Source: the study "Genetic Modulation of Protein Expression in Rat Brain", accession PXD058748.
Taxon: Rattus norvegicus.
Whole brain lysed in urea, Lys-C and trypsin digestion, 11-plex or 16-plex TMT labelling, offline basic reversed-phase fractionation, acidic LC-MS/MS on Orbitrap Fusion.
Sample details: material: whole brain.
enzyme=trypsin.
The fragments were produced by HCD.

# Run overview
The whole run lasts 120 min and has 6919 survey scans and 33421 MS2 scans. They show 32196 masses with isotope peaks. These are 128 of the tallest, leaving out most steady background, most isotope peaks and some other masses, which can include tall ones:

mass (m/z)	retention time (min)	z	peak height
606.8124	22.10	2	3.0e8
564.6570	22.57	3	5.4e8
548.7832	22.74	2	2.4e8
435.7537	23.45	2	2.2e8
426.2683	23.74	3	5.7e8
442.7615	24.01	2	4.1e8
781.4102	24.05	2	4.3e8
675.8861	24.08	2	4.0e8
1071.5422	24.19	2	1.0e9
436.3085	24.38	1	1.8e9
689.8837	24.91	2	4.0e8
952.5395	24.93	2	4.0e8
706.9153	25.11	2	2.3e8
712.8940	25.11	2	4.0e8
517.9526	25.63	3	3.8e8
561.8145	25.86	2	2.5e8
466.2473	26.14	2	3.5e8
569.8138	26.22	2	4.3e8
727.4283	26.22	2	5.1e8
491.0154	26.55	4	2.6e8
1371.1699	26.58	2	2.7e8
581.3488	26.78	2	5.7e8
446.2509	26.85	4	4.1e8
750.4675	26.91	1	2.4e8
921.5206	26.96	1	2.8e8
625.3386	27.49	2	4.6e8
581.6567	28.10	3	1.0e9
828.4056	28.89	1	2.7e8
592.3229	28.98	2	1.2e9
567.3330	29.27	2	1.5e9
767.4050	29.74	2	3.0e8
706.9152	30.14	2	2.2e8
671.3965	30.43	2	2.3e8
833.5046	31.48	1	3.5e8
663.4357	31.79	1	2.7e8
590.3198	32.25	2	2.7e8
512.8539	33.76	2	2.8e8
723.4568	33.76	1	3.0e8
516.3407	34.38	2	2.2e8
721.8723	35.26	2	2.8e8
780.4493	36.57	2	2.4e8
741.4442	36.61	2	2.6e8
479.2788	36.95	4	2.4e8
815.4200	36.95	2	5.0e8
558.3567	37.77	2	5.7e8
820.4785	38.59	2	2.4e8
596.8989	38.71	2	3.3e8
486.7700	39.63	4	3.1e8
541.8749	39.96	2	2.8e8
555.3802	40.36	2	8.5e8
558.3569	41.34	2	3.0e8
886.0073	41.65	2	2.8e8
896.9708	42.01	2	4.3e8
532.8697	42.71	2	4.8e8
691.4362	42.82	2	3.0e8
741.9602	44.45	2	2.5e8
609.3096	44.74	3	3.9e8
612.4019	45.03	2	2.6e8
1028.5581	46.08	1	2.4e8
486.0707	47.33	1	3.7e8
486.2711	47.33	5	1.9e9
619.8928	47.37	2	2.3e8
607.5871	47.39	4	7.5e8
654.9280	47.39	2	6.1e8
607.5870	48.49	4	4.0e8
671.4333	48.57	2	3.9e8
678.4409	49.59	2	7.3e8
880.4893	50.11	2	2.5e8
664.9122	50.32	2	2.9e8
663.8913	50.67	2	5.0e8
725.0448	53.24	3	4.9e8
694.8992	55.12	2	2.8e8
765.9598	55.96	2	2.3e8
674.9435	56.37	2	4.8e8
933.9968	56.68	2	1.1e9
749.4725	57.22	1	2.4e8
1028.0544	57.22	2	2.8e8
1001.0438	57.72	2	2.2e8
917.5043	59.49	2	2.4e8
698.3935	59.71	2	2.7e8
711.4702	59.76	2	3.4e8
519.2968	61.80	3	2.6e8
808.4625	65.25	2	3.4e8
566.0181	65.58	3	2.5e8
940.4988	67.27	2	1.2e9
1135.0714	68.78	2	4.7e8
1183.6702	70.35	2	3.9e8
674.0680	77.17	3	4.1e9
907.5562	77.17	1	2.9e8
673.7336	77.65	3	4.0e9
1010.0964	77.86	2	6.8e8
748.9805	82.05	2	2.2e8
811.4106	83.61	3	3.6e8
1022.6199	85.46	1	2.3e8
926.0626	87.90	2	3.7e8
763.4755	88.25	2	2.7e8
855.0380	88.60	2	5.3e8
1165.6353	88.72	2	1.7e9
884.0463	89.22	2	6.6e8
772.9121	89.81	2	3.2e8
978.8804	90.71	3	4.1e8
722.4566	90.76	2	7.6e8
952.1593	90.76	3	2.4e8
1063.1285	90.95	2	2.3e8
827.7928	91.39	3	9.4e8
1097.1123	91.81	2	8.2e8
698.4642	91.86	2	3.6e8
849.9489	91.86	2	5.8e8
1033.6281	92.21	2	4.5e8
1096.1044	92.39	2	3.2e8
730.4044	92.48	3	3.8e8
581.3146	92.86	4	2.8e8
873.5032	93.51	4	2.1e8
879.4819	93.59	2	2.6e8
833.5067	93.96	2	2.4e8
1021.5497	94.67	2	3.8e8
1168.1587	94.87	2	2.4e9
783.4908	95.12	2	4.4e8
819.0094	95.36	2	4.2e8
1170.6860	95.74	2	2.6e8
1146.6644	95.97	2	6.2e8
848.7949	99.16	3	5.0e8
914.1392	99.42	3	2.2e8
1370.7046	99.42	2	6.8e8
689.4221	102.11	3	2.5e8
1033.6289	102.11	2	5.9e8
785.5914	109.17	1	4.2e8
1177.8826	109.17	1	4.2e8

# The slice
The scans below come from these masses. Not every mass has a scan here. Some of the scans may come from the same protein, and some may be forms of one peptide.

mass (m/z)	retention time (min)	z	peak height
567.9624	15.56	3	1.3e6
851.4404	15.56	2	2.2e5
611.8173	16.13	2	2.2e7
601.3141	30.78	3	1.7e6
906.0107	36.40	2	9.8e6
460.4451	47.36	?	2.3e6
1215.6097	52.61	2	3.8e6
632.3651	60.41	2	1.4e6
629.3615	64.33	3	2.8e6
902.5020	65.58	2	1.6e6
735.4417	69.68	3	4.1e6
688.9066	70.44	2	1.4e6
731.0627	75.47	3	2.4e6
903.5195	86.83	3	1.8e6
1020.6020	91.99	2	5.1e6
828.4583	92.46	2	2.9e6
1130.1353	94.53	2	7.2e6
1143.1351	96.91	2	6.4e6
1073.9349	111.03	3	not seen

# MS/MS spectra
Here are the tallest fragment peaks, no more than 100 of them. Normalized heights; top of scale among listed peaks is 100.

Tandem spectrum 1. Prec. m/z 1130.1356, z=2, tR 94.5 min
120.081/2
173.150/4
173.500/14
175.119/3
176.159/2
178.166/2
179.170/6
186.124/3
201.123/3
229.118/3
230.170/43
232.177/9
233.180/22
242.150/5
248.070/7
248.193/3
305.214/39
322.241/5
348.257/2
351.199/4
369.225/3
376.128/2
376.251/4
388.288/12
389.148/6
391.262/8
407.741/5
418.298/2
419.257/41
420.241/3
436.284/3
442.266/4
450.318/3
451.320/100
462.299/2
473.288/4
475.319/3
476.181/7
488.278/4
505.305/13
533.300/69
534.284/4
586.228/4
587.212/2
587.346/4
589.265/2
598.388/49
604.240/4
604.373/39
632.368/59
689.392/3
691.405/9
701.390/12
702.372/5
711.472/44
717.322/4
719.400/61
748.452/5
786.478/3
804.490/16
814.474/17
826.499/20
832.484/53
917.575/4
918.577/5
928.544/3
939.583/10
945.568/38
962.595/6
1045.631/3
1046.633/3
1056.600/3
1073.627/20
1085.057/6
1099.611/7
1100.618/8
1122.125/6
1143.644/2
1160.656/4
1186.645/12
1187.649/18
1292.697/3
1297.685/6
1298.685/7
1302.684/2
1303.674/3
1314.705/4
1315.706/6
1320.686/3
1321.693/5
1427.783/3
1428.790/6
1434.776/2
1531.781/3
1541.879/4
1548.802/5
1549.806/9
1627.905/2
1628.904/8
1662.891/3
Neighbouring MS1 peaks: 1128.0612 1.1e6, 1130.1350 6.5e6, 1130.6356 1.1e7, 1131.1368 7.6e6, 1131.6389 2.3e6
Peak labels:
451.320	y1
598.388	y2
711.472	y3
826.499	y4
939.583	y5
1099.611	y6
1186.645	y7
1314.705	y8
1427.783	y9
1627.905	y11
419.257	b1
533.300	b2
632.368	b3
719.400	b4
832.484	b5
945.568	b6
1073.627	b7
1160.656	b8
1320.686	b9
1548.802	b11
1297.685	y8-NH3
701.390	b4-H2O
702.372	b4-NH3
814.474	b5-H2O
928.544	b6-NH3
1056.600	b7-NH3
1302.684	b9-H2O
1303.674	b9-NH3
1531.781	b11-NH3
391.262	a1
505.305	a2
604.373	a3
691.405	a4
804.490	a5
917.575	a6
1045.631	a7
1292.697	a9
201.123	int. SL
229.118	int. ID
242.150	int. LQ
248.070	int. SC[+57.0215]
376.128	int. QSC[+57.0215]
389.148	int. C[+57.0215]ID
442.266	int. SLLQ
476.181	int. SC[+57.0215]ID
120.081	imm(F)
305.214	tag ion
1046.633	a7 M+1
1100.618	y6 M+1
1187.649	y7 M+1
1298.685	y8-NH3 M+1
1315.706	y8 M+1
1549.806	b11 M+1
First choice: [+304.2071]-NNVSLLQSC[+57.0215]IDLFK[+304.2071] (almost certain, 99%)
Source protein: Sorting nexin-5 (Snx5, B1H267)

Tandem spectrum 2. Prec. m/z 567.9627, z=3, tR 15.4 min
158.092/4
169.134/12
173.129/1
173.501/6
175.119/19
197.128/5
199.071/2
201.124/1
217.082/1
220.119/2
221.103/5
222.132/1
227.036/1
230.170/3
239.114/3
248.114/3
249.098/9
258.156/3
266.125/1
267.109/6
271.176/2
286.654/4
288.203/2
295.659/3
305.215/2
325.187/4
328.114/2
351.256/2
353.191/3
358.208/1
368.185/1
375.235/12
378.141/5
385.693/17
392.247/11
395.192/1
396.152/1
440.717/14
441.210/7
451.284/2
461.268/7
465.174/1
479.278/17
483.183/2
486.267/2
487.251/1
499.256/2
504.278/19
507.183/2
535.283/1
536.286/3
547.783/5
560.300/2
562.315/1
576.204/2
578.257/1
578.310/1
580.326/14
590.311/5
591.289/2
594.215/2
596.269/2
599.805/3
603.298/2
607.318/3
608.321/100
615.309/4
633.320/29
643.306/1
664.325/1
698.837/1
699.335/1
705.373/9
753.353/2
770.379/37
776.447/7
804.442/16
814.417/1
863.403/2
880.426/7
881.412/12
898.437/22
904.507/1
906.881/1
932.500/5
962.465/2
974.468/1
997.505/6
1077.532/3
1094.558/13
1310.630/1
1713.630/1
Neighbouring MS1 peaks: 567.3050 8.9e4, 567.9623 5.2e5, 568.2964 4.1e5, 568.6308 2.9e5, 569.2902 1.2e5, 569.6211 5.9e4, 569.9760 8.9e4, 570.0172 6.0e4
Peak labels:
175.119	y1
288.203	y2
375.235	y3
504.278	y4
633.320	y5
770.379	y6
385.693	y6^2
898.437	y7
997.505	y8
499.256	y8^2
1094.558	y9
547.783	y9^2
1310.630	y11
392.247	b1
479.278	b2
608.321	b3
705.373	b4
804.442	b5
932.500	b6
535.283	b7^2
599.805	b8^2
664.325	b9^2
158.092	y1-NH3
271.176	y2-NH3
358.208	y3-NH3
486.267	y4-H2O
487.251	y4-NH3
615.309	y5-H2O
753.353	y6-NH3
880.426	y7-H2O
881.412	y7-NH3
440.717	y7-H2O^2
441.210	y7-NH3^2
1077.532	y9-NH3
603.298	y10-H2O^2
461.268	b2-H2O
590.311	b3-H2O
591.289	b8-NH3^2
698.837	b10-H2O^2
699.335	b10-NH3^2
451.284	a2
580.326	a3
776.447	a5
904.507	a6
169.134	int. PV-CO
173.129	int. SI-CO
197.128	int. PV
199.071	int. SE-H2O
201.124	int. SI
217.082	int. SE
239.114	int. HE-CO
249.098	int. HE-H2O
266.125	int. QH
267.109	int. HE
325.187	int. PVQ
378.141	int. HEE-H2O
396.152	int. HEE
483.183	int. HEES
305.215	tag ion
First choice: [+304.2071]-SSEPVQHEESIR (almost certain, 99%)
Source protein: Tight junction protein 2 (Tjp2, A0ABK0LFN1)

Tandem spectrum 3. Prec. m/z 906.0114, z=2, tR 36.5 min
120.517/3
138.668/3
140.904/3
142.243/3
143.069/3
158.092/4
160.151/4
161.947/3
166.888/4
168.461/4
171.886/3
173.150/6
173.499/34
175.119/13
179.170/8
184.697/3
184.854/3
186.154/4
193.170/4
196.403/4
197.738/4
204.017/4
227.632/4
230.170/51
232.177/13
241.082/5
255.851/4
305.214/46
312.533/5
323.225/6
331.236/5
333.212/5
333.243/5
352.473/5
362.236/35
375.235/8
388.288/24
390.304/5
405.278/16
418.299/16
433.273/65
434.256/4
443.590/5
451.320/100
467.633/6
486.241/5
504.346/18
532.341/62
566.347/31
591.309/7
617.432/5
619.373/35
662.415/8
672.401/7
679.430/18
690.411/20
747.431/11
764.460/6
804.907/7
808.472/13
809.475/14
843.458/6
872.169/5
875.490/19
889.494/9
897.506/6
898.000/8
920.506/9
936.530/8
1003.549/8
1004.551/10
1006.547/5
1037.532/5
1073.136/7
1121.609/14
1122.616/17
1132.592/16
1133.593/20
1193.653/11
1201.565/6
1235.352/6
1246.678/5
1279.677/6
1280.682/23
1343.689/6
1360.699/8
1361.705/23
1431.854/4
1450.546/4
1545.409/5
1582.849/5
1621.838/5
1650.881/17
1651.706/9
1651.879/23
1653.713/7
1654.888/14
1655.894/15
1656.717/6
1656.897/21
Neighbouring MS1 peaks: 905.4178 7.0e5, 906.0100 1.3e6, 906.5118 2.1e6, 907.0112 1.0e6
Peak labels:
451.320	y1
566.347	y2
679.430	y3
808.472	y4
936.530	y5
1121.609	y7
1279.677	y9
362.236	b1
433.273	b2
532.341	b3
619.373	b4
690.411	b5
747.431	b6
875.490	b7
1003.549	b8
1132.592	b9
1360.699	b11
672.401	b5-H2O
405.278	a2
504.346	a3
662.415	a5
897.506	precursor-NH3^2
305.214	tag ion
809.475	y4 M+1
898.000	precursor-NH3^2 M+1
1122.616	y7 M+1
1133.593	b9 M+1
First choice: [+304.2071]-GAVSAGQQELDK[+304.2071] (almost certain, 99%)
Source protein: Methionine aminopeptidase 2 (Metap2, P38062)

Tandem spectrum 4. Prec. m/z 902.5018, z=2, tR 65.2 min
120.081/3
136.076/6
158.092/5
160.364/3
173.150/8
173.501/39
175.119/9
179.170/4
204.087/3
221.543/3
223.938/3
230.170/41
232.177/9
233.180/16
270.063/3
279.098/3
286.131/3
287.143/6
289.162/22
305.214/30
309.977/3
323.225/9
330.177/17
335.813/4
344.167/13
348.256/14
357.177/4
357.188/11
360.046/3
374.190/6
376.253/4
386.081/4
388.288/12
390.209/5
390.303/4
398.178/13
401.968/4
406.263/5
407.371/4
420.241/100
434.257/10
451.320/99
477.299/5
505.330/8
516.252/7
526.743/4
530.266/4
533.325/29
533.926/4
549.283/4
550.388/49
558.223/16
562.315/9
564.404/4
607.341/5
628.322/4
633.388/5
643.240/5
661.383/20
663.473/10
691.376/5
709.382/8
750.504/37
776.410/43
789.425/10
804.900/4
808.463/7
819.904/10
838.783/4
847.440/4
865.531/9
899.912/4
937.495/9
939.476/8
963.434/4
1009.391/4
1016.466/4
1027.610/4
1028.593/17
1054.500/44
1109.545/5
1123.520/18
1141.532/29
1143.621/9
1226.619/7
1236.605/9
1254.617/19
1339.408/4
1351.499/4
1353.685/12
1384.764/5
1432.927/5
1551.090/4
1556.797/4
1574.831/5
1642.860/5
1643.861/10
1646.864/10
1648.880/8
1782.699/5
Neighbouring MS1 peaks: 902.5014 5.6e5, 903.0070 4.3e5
Peak labels:
451.320	y1
550.388	y2
663.473	y3
750.504	y4
865.531	y5
1028.593	y6
1143.621	y7
1384.764	y9
420.241	b1
533.325	b2
661.383	b3
776.410	b4
939.476	b5
1054.500	b6
1141.532	b7
1254.617	b8
1353.685	b9
1123.520	b7-H2O
1236.605	b8-H2O
505.330	a2
633.388	a3
1226.619	a8
279.098	int. DY
357.177	int. IQD
136.076	imm(Y)
305.214	tag ion
First choice: [+304.2071]-DIQDYDSIVK[+304.2071] (almost certain, 99%)
Source protein: mitogen-activated protein kinase kinase kinase (Map3k5, A0A8I6AEL0)

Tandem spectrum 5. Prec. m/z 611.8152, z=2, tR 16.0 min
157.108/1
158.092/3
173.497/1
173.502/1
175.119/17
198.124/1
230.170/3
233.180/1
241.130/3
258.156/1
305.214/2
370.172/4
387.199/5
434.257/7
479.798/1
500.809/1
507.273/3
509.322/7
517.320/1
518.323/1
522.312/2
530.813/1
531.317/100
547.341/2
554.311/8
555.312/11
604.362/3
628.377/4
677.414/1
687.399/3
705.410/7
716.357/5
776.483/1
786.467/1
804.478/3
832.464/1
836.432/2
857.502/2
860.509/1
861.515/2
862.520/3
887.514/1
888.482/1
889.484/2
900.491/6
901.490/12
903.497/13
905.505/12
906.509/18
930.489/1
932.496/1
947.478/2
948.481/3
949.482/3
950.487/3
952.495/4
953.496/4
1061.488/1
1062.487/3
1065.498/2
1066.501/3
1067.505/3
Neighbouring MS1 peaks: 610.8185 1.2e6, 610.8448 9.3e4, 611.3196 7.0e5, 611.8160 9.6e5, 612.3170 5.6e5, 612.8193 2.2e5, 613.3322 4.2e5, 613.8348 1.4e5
Peak labels:
175.119	y1
387.199	y3
716.357	y6
507.273	b2
836.432	b5
157.108	y1-H2O
158.092	y1-NH3
370.172	y3-NH3
305.214	tag ion
First choice: [+304.2071]-SDISEPDR (highly likely, 85%)
Source protein: THO complex subunit 2 (Thoc2, A0A0G2K8V3)

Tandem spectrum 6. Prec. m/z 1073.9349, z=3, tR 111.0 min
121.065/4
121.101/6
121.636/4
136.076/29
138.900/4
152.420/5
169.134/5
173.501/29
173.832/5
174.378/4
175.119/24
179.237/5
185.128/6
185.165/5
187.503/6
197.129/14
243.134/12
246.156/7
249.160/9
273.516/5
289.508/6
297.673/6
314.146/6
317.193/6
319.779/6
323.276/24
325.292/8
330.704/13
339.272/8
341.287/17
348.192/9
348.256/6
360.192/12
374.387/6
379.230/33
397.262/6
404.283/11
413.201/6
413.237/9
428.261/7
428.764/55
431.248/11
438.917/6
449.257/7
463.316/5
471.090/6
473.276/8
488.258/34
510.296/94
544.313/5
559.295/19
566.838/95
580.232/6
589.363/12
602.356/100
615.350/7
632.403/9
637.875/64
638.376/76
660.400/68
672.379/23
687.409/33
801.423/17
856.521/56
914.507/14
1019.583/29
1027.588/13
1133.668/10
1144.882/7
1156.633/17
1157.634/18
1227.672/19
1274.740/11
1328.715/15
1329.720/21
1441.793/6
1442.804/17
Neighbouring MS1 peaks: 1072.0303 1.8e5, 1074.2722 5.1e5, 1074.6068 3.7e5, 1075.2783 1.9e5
Peak labels:
175.119	y1
246.156	y2
317.193	y3
488.258	y5
559.295	y6
672.379	y7
801.423	y8
914.507	y9
1027.588	y10
1156.633	y11
1227.672	y12
1328.715	y13
1441.793	y14
404.283	b1
589.363	b4
660.400	b5
856.521	b7
1019.583	b8
1274.740	b11
632.403	a5
314.146	int. AGNA
348.192	int. YLA
360.192	int. PVY
413.237	int. AVLE
473.276	int. PVYL
544.313	int. PVYLA
615.350	int. PVYLAA
136.076	imm(Y)
1157.634	y11 M+1
1329.720	y13 M+1
First choice: [+304.2071]-VGAGAPVYLAAVLEYLTAEILELAGNAAR (almost certain, 99%)
Source protein: Histone H2A (H2ax, A0ABK0LP96) (or a close relative)

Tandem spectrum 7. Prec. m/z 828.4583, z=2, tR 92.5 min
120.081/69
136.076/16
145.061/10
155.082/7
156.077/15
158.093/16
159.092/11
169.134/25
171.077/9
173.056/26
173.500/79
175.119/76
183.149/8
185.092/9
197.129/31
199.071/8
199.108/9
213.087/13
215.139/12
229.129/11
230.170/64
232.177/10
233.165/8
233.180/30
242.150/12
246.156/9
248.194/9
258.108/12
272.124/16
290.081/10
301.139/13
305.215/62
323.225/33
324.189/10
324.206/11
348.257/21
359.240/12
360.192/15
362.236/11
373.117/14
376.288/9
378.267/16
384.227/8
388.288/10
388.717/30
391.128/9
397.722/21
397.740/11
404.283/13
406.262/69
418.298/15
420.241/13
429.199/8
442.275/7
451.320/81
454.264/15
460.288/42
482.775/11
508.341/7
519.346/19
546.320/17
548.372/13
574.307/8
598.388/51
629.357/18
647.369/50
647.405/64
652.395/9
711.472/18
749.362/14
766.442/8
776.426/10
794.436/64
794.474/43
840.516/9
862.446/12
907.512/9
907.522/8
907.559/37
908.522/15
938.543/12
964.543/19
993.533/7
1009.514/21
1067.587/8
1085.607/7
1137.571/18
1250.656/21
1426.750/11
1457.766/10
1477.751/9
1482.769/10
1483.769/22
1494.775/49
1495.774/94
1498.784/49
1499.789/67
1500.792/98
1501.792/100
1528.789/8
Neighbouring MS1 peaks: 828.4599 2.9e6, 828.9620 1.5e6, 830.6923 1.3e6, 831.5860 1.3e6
Peak labels:
175.119	y1
246.156	y2
359.240	y3
460.288	y4
749.362	y6
862.446	y7
1009.514	y8
1137.571	y9
1250.656	y10
406.262	b1
519.346	b2
647.405	b3
794.474	b4
907.559	b5
1067.587	b6
158.093	y1-NH3
229.129	y2-NH3
442.275	y4-H2O
378.267	a1
373.117	int. C[+57.0215]ET-H2O
391.128	int. C[+57.0215]ET
120.081	imm(F)
305.215	tag ion
First choice: [+304.2071]-TLQFIC[+57.0215]ETLAR (almost certain, 99%)
Source protein: Protein SERAC1 (Serac1, A0ABK0L0E4)

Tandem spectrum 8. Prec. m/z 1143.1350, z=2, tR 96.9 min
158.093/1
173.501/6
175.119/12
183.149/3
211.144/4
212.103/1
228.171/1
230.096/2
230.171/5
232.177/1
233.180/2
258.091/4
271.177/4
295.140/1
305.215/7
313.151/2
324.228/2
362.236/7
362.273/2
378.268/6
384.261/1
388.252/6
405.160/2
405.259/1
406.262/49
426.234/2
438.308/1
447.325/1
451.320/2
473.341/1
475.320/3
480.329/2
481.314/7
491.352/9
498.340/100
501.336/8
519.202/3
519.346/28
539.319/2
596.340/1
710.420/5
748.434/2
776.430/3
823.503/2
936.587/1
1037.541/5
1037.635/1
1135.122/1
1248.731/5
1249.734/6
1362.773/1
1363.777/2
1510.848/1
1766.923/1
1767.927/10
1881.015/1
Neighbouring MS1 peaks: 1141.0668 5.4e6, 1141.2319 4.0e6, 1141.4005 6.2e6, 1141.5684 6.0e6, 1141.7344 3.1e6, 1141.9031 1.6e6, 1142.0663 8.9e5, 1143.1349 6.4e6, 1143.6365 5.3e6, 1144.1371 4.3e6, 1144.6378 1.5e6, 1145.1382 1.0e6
Peak labels:
175.119	y1
498.340	y4
710.420	y6
823.503	y7
936.587	y8
1037.635	y9
1248.731	y11
1362.773	y12
1766.923	y15
406.262	b1
519.346	b2
776.430	b4
1037.541	b6
158.093	y1-NH3
271.177	y2-NH3
384.261	y3-NH3
480.329	y4-H2O
481.314	y4-NH3
596.340	y5-NH3
501.336	b2-H2O
378.268	a1
491.352	a2
748.434	a4
183.149	int. IP-CO
211.144	int. IP
212.103	int. NP
230.096	int. PC[+57.0215]-CO
258.091	int. PC[+57.0215]
295.140	int. PNT-H2O
313.151	int. PNT
324.228	int. LLP
405.160	int. PC[+57.0215]F
426.234	int. PNTL
519.202	int. PC[+57.0215]FN
539.319	int. PNTLL
305.215	tag ion
1249.734	y11 M+1
1363.777	y12 M+1
First choice: [+304.2071]-TIPC[+57.0215]FNPNTLLPDPLLR (almost certain, 99%)
Source protein: Carbonic anhydrase-related protein (Ca8, Q5PPN4)

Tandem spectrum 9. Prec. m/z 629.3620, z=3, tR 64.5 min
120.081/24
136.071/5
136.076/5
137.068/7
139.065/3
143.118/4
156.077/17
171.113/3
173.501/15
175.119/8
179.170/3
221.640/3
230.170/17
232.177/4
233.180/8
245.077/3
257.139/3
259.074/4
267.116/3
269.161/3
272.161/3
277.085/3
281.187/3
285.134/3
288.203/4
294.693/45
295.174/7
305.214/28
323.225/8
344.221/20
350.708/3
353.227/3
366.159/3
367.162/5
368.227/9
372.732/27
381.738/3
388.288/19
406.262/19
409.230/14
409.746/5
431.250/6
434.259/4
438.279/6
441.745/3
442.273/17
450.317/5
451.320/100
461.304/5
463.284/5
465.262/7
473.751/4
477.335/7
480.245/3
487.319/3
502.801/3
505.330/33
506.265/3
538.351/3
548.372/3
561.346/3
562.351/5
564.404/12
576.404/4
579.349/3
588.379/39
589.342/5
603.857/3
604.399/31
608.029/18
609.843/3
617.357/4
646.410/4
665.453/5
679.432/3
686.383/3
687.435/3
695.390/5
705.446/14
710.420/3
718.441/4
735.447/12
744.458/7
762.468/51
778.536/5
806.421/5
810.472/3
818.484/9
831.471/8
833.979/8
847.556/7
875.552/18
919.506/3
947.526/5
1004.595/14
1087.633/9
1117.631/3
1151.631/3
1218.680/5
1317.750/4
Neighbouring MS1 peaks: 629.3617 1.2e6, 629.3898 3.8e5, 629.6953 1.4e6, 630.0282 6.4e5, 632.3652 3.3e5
Peak labels:
451.320	y1
588.379	y2
294.693	y2^2
735.447	y3
368.227	y3^2
441.745	y4^2
506.265	y5^2
406.262	b1
505.330	b2
604.399	b3
705.446	b4
762.468	b5
875.552	b6
1004.595	b7
1151.631	b8
818.484	y4-CH4SO
409.746	y4-CH4SO^2
947.526	y5-CH4SO
1117.631	y7-CH4SO
1218.680	y8-CH4SO
1317.750	y9-CH4SO
487.319	b2-H2O
687.435	b4-H2O
744.458	b5-H2O
1087.633	b8-CH4SO
477.335	a2
576.404	a3
847.556	a6
608.029	precursor-CH4SO^3
143.118	int. GI-CO
171.113	int. GI
257.139	int. FH-CO
259.074	int. EM[+15.9949]-H2O
272.161	int. TGI
277.085	int. EM[+15.9949]
285.134	int. FH
120.081	imm(F)
305.214	tag ion
First choice: [+304.2071]-TVVTGIEM[+15.9949]FHK[+304.2071] (almost certain, 99%)
Source protein: Elongation factor Tu, mitochondrial (Tufm, P85834)

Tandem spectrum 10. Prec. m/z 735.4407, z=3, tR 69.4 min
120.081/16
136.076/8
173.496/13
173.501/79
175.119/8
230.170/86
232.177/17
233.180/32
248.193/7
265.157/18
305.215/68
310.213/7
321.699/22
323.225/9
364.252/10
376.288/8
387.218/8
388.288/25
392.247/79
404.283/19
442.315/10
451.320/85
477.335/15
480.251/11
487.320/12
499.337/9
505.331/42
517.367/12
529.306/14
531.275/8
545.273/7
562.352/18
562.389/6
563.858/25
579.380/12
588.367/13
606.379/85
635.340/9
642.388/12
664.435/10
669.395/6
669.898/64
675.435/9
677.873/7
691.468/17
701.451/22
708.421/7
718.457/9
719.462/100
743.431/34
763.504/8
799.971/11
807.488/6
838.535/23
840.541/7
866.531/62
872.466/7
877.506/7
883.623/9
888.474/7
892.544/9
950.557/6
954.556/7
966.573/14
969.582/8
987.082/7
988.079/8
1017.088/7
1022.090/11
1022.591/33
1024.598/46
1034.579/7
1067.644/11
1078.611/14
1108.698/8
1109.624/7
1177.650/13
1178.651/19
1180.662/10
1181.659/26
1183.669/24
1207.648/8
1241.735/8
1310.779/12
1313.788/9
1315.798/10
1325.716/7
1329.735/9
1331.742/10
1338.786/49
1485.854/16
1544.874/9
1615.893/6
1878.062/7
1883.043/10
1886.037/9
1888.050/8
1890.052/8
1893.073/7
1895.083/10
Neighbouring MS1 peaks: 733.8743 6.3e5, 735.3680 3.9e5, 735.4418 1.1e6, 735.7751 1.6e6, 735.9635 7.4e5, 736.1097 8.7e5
Peak labels:
451.320	y1
883.623	y2
442.315	y2^2
499.337	y3^2
563.858	y4^2
1241.735	y5
1338.786	y6
669.898	y6^2
1485.854	y7
743.431	y7^2
799.971	y8^2
392.247	b1
505.331	b2
606.379	b3
719.462	b4
866.531	b5
1078.611	b7
1207.648	b8
877.506	b10^2
1108.698	y4-H2O
487.320	b2-H2O
588.367	b3-H2O
701.451	b4-H2O
364.252	a1
477.335	a2
691.468	a4
838.535	a5
888.474	int. PDENK[+304.2071]
120.081	imm(F)
305.215	tag ion
First choice: [+304.2071]-SITLFPDENK[+304.2071]K[+304.2071] (almost certain, 99%)
Source protein: Ryanodine receptor 2 (Ryr2, B0LPN4)

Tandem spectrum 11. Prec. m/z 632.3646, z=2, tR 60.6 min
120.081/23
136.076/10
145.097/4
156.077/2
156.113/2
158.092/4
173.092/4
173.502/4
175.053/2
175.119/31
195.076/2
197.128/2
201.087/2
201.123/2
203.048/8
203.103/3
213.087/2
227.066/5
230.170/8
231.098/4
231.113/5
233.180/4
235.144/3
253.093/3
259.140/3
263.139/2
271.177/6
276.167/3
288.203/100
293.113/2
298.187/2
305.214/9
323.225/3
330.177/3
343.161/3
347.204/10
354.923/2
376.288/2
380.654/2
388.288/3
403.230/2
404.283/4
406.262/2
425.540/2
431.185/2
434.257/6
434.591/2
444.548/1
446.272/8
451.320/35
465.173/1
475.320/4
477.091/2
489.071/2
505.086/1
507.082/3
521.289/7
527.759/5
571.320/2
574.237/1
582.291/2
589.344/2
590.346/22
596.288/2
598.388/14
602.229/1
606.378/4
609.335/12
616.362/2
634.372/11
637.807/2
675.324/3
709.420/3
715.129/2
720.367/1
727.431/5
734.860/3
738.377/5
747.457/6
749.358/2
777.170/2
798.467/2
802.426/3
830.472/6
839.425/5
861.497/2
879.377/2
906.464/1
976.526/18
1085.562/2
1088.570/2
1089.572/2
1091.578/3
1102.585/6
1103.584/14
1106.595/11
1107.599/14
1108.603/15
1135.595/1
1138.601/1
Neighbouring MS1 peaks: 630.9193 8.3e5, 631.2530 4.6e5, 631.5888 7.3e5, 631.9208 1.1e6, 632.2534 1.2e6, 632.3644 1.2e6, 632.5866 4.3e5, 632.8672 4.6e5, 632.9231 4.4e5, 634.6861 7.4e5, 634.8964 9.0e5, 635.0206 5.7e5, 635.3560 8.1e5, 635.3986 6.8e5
Peak labels:
175.119	y1
288.203	y2
403.230	y3
259.140	y4^2
830.472	y7
434.257	b1
521.289	b2
634.372	b3
747.457	b4
861.497	b5
976.526	b6
158.092	y1-NH3
271.177	y2-NH3
616.362	b3-H2O
406.262	a1
606.378	a3
343.161	int. LND
305.214	tag ion
First choice: [+304.2071]-ESILNDIR (almost certain, 99%)
Source protein: mitogen-activated protein kinase kinase kinase (Map3k5, A0A8I6AEL0)

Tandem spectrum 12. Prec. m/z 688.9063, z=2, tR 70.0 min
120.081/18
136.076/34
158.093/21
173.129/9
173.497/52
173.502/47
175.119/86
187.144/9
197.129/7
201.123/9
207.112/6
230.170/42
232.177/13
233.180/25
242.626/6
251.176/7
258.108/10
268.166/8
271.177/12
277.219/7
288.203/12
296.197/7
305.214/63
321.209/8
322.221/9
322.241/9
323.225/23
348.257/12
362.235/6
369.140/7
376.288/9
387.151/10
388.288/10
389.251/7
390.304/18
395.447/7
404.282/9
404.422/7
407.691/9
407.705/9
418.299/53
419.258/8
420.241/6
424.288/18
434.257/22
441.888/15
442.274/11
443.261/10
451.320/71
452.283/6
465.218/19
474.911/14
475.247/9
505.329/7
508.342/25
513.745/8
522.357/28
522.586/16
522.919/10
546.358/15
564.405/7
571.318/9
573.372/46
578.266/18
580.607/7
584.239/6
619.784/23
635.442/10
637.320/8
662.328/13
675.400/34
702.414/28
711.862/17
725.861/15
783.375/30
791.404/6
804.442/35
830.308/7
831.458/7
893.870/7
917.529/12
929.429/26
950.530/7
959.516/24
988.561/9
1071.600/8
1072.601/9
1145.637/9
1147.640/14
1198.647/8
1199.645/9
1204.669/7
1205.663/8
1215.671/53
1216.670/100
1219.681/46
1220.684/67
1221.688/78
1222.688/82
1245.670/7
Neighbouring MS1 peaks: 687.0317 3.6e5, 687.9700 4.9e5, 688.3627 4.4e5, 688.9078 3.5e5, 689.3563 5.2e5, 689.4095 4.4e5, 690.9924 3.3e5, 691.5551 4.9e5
Peak labels:
175.119	y1
288.203	y2
389.251	y3
573.372	y5
702.414	y6
831.458	y7
959.516	y8
418.299	b1
546.358	b2
675.400	b3
804.442	b4
917.529	b5
988.561	b6
158.093	y1-NH3
271.177	y2-NH3
442.274	y4-H2O
443.261	y4-NH3
1071.600	b7-H2O
390.304	a1
369.140	int. QEE-H2O
387.151	int. QEE
305.214	tag ion
1072.601	b7-H2O M+1
First choice: [+304.2071]-IQEELATLR (almost certain, 99%)
Source protein: Similar to SUN2 (Predicted), isoform CRA_a (Sun2, A6HST7)

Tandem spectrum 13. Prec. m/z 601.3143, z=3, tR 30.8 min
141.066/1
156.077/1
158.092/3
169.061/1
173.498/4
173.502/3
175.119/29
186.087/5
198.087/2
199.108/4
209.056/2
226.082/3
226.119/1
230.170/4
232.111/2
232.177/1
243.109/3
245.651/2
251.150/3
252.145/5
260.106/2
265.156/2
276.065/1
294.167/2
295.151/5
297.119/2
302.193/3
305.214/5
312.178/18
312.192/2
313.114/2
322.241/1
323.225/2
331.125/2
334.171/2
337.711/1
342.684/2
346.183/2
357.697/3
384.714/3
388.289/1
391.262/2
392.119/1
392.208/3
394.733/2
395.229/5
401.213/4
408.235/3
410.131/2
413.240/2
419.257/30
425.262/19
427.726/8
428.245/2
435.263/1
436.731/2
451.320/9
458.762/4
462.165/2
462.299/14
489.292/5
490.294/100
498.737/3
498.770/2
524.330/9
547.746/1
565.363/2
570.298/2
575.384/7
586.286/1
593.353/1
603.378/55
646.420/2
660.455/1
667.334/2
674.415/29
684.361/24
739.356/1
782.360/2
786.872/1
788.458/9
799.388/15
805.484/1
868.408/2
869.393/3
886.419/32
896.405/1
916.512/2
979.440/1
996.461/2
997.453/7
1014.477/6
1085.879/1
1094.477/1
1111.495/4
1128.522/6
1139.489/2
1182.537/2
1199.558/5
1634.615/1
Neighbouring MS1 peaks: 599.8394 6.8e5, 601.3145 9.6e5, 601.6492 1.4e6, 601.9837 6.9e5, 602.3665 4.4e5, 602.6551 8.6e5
Peak labels:
175.119	y1
312.178	y2
425.262	y3
524.330	y4
684.361	y5
342.684	y5^2
799.388	y6
886.419	y7
1014.477	y8
1128.522	y9
1199.558	y10
419.257	b1
490.294	b2
603.378	b3
674.415	b4
788.458	b5
916.512	b6
158.092	y1-NH3
294.167	y2-H2O
295.151	y2-NH3
408.235	y3-NH3
667.334	y5-NH3
334.171	y5-NH3^2
782.360	y6-NH3
868.408	y7-H2O
869.393	y7-NH3
996.461	y8-H2O
997.453	y8-NH3
498.737	y8-H2O^2
1111.495	y9-NH3
1182.537	y10-NH3
391.262	a1
462.299	a2
575.384	a3
646.420	a4
186.087	int. AN
232.111	int. C[+57.0215]V-CO
243.109	int. NQ
251.150	int. LH
260.106	int. C[+57.0215]V
276.065	int. DC[+57.0215]
313.114	int. QSD-H2O
331.125	int. QSD
462.165	int. SDC[+57.0215]V
305.214	tag ion
First choice: [+304.2071]-NALANQSDC[+57.0215]VLHR (almost certain, 99%)
Source protein: Anaphase promoting complex subunit 7 (Anapc7, D3ZIT4)

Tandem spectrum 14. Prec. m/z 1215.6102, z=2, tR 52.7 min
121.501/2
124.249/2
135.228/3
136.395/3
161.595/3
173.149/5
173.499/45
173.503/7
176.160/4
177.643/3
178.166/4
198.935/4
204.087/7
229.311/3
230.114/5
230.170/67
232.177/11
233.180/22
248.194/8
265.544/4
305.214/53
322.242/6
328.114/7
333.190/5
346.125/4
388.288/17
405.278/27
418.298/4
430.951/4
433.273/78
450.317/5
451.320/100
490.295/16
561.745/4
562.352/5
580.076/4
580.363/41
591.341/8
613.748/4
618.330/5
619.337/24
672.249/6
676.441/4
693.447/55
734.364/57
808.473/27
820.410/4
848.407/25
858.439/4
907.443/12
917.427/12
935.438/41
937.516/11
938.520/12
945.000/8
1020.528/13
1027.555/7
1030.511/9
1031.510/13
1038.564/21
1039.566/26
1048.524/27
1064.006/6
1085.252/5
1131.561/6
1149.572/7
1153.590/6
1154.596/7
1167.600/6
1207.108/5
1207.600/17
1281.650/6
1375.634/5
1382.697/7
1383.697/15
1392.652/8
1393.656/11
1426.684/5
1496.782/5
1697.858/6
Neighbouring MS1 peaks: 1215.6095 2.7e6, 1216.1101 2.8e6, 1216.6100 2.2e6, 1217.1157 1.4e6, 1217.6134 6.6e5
Peak labels:
451.320	y1
580.363	y2
693.447	y3
808.473	y4
937.516	y5
1038.564	y6
1153.590	y7
1281.650	y8
1382.697	y9
433.273	b1
490.295	b2
619.337	b3
734.364	b4
848.407	b5
935.438	b6
1048.524	b7
1149.572	b8
1392.652	b10
562.352	y2-H2O
917.427	b6-H2O
1030.511	b7-H2O
1131.561	b8-H2O
1375.634	b10-NH3
405.278	a1
591.341	a3
820.410	a5
907.443	a6
1020.528	a7
230.114	int. TQ
328.114	int. DTE-H2O
346.125	int. DTE
305.214	tag ion
938.520	y5 M+1
1039.566	y6 M+1
1154.596	y7 M+1
1393.656	b10 M+1
First choice: [+304.2071]-QGEDNSITQDTEDLEK[+304.2071] (almost certain, 99%)
Source protein: Protein LYRIC (Mtdh, Q9Z1W6)

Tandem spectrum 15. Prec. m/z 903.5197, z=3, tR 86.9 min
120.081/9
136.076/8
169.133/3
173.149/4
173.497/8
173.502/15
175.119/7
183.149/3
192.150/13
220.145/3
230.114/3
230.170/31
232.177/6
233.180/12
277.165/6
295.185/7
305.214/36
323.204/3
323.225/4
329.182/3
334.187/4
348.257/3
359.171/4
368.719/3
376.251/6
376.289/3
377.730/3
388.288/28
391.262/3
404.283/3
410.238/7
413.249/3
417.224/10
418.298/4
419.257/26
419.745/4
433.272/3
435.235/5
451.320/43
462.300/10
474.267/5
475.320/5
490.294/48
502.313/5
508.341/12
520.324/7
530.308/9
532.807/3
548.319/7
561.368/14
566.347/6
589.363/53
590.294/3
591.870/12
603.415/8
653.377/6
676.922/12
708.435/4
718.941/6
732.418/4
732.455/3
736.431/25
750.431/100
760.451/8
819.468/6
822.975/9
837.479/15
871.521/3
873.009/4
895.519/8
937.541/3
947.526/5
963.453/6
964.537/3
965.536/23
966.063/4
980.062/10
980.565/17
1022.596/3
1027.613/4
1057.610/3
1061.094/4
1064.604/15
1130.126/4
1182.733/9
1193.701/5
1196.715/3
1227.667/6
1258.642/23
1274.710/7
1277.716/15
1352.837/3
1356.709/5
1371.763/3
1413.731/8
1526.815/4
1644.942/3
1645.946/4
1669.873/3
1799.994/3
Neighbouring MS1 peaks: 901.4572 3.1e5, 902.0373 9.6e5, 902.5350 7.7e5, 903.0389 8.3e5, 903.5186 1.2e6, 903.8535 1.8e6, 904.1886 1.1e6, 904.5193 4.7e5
Peak labels:
451.320	y1
566.347	y2
653.377	y3
750.431	y4
1182.733	y5
591.870	y5^2
1352.837	y7
676.922	y7^2
1644.942	y9
822.975	y9^2
419.257	b1
490.294	b2
589.363	b3
736.431	b4
837.479	b5
965.536	b6
1064.604	b7
1227.667	b8
1356.709	b9
1413.731	b10
1526.815	b11
980.062	b12^2
732.418	y4-H2O
819.468	b5-H2O
947.526	b6-H2O
391.262	a1
462.300	a2
561.368	a3
708.435	a4
937.541	a6
230.114	int. TQ
329.182	int. TQV
603.415	int. GLK[+304.2071]
732.455	int. EGLK[+304.2071]
120.081	imm(F)
136.076	imm(Y)
305.214	tag ion
980.565	b12^2 M+1
1645.946	y9 M+1
First choice: [+304.2071]-NAVFTQVYEGLK[+304.2071]PSDK[+304.2071] (almost certain, 99%)
Source protein: E3 ubiquitin-protein ligase HECTD3 (Hectd3, F1LVZ9)

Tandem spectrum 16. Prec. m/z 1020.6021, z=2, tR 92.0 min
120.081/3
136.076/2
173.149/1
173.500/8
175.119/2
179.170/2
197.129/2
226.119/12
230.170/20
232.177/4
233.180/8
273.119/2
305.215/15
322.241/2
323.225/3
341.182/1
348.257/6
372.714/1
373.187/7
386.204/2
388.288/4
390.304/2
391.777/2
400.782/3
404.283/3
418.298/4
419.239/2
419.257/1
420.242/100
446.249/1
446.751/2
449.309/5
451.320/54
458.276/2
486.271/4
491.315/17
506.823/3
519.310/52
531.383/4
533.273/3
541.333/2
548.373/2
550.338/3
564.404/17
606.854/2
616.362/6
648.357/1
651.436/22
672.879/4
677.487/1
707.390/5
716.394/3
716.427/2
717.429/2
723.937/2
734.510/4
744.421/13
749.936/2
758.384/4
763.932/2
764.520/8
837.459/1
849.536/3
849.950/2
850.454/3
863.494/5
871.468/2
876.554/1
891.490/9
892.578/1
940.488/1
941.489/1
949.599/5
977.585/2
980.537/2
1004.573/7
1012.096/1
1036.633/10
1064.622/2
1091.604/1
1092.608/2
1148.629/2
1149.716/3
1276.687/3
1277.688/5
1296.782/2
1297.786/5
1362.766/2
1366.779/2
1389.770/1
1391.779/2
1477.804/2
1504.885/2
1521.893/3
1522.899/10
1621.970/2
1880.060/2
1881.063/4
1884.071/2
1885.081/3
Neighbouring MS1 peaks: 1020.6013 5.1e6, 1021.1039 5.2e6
Peak labels:
451.320	y1
564.404	y2
651.436	y3
764.520	y4
892.578	y5
949.599	y6
1036.633	y7
1149.716	y8
1296.782	y9
1521.893	y11
420.242	b1
519.310	b2
616.362	b3
744.421	b4
891.490	b5
1004.573	b6
1091.604	b7
1148.629	b8
1276.687	b9
1389.770	b10
491.315	a2
716.427	a4
863.494	a5
1012.096	precursor-NH3^2
197.129	int. VP
226.119	int. PQ
273.119	int. SGQ
373.187	int. PQF
386.204	int. LSGQ
486.271	int. PQFL
120.081	imm(F)
305.215	tag ion
First choice: [+304.2071]-DVPQFLSGQLSIK[+304.2071] (almost certain, 99%)
Source protein: Isoform 2 of Regulating synaptic membrane exocytosis protein 2 (Rims2, Q9JIS1-2) (or a close relative)

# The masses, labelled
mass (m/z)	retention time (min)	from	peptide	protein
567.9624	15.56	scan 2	[+304.2071]-SSEPVQHEESIR	Tjp2
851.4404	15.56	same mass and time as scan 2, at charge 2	[+304.2071]-SSEPVQHEESIR	Tjp2
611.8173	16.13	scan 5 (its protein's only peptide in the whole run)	[+304.2071]-SDISEPDR	Thoc2 (rests on one peptide)
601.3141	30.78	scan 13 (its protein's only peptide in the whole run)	[+304.2071]-NALANQSDC[+57.0215]VLHR	Anapc7 (rests on one peptide)
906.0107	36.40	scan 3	[+304.2071]-GAVSAGQQELDK[+304.2071]	Metap2
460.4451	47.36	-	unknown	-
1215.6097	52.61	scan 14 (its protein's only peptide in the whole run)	[+304.2071]-QGEDNSITQDTEDLEK[+304.2071]	Mtdh (rests on one peptide)
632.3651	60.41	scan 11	[+304.2071]-ESILNDIR	Map3k5
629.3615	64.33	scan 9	[+304.2071]-TVVTGIEM[+15.9949]FHK[+304.2071]	Tufm
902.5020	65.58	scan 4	[+304.2071]-DIQDYDSIVK[+304.2071]	Map3k5
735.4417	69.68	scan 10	[+304.2071]-SITLFPDENK[+304.2071]K[+304.2071]	Ryr2
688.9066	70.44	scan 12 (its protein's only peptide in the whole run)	[+304.2071]-IQEELATLR	Sun2 (rests on one peptide)
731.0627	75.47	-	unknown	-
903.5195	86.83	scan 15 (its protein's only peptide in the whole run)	[+304.2071]-NAVFTQVYEGLK[+304.2071]PSDK[+304.2071]	Hectd3 (rests on one peptide)
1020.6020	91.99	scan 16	[+304.2071]-DVPQFLSGQLSIK[+304.2071]	Rims2 (or a close relative)
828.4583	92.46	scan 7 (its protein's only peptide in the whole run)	[+304.2071]-TLQFIC[+57.0215]ETLAR	Serac1 (rests on one peptide)
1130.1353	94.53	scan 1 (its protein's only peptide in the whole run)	[+304.2071]-NNVSLLQSC[+57.0215]IDLFK[+304.2071]	Snx5 (rests on one peptide)
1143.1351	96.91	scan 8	[+304.2071]-TIPC[+57.0215]FNPNTLLPDPLLR	Ca8
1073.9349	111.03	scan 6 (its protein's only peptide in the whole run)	[+304.2071]-VGAGAPVYLAAVLEYLTAEILELAGNAAR	H2ax (or a close relative) (rests on one peptide)

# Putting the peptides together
- Scans 4 and 11: 2 peptides of mitogen-activated protein kinase kinase kinase (Map3k5, A0A8I6AEL0). These scans cover residues 281-288 and 330-339 of its 1381 residues.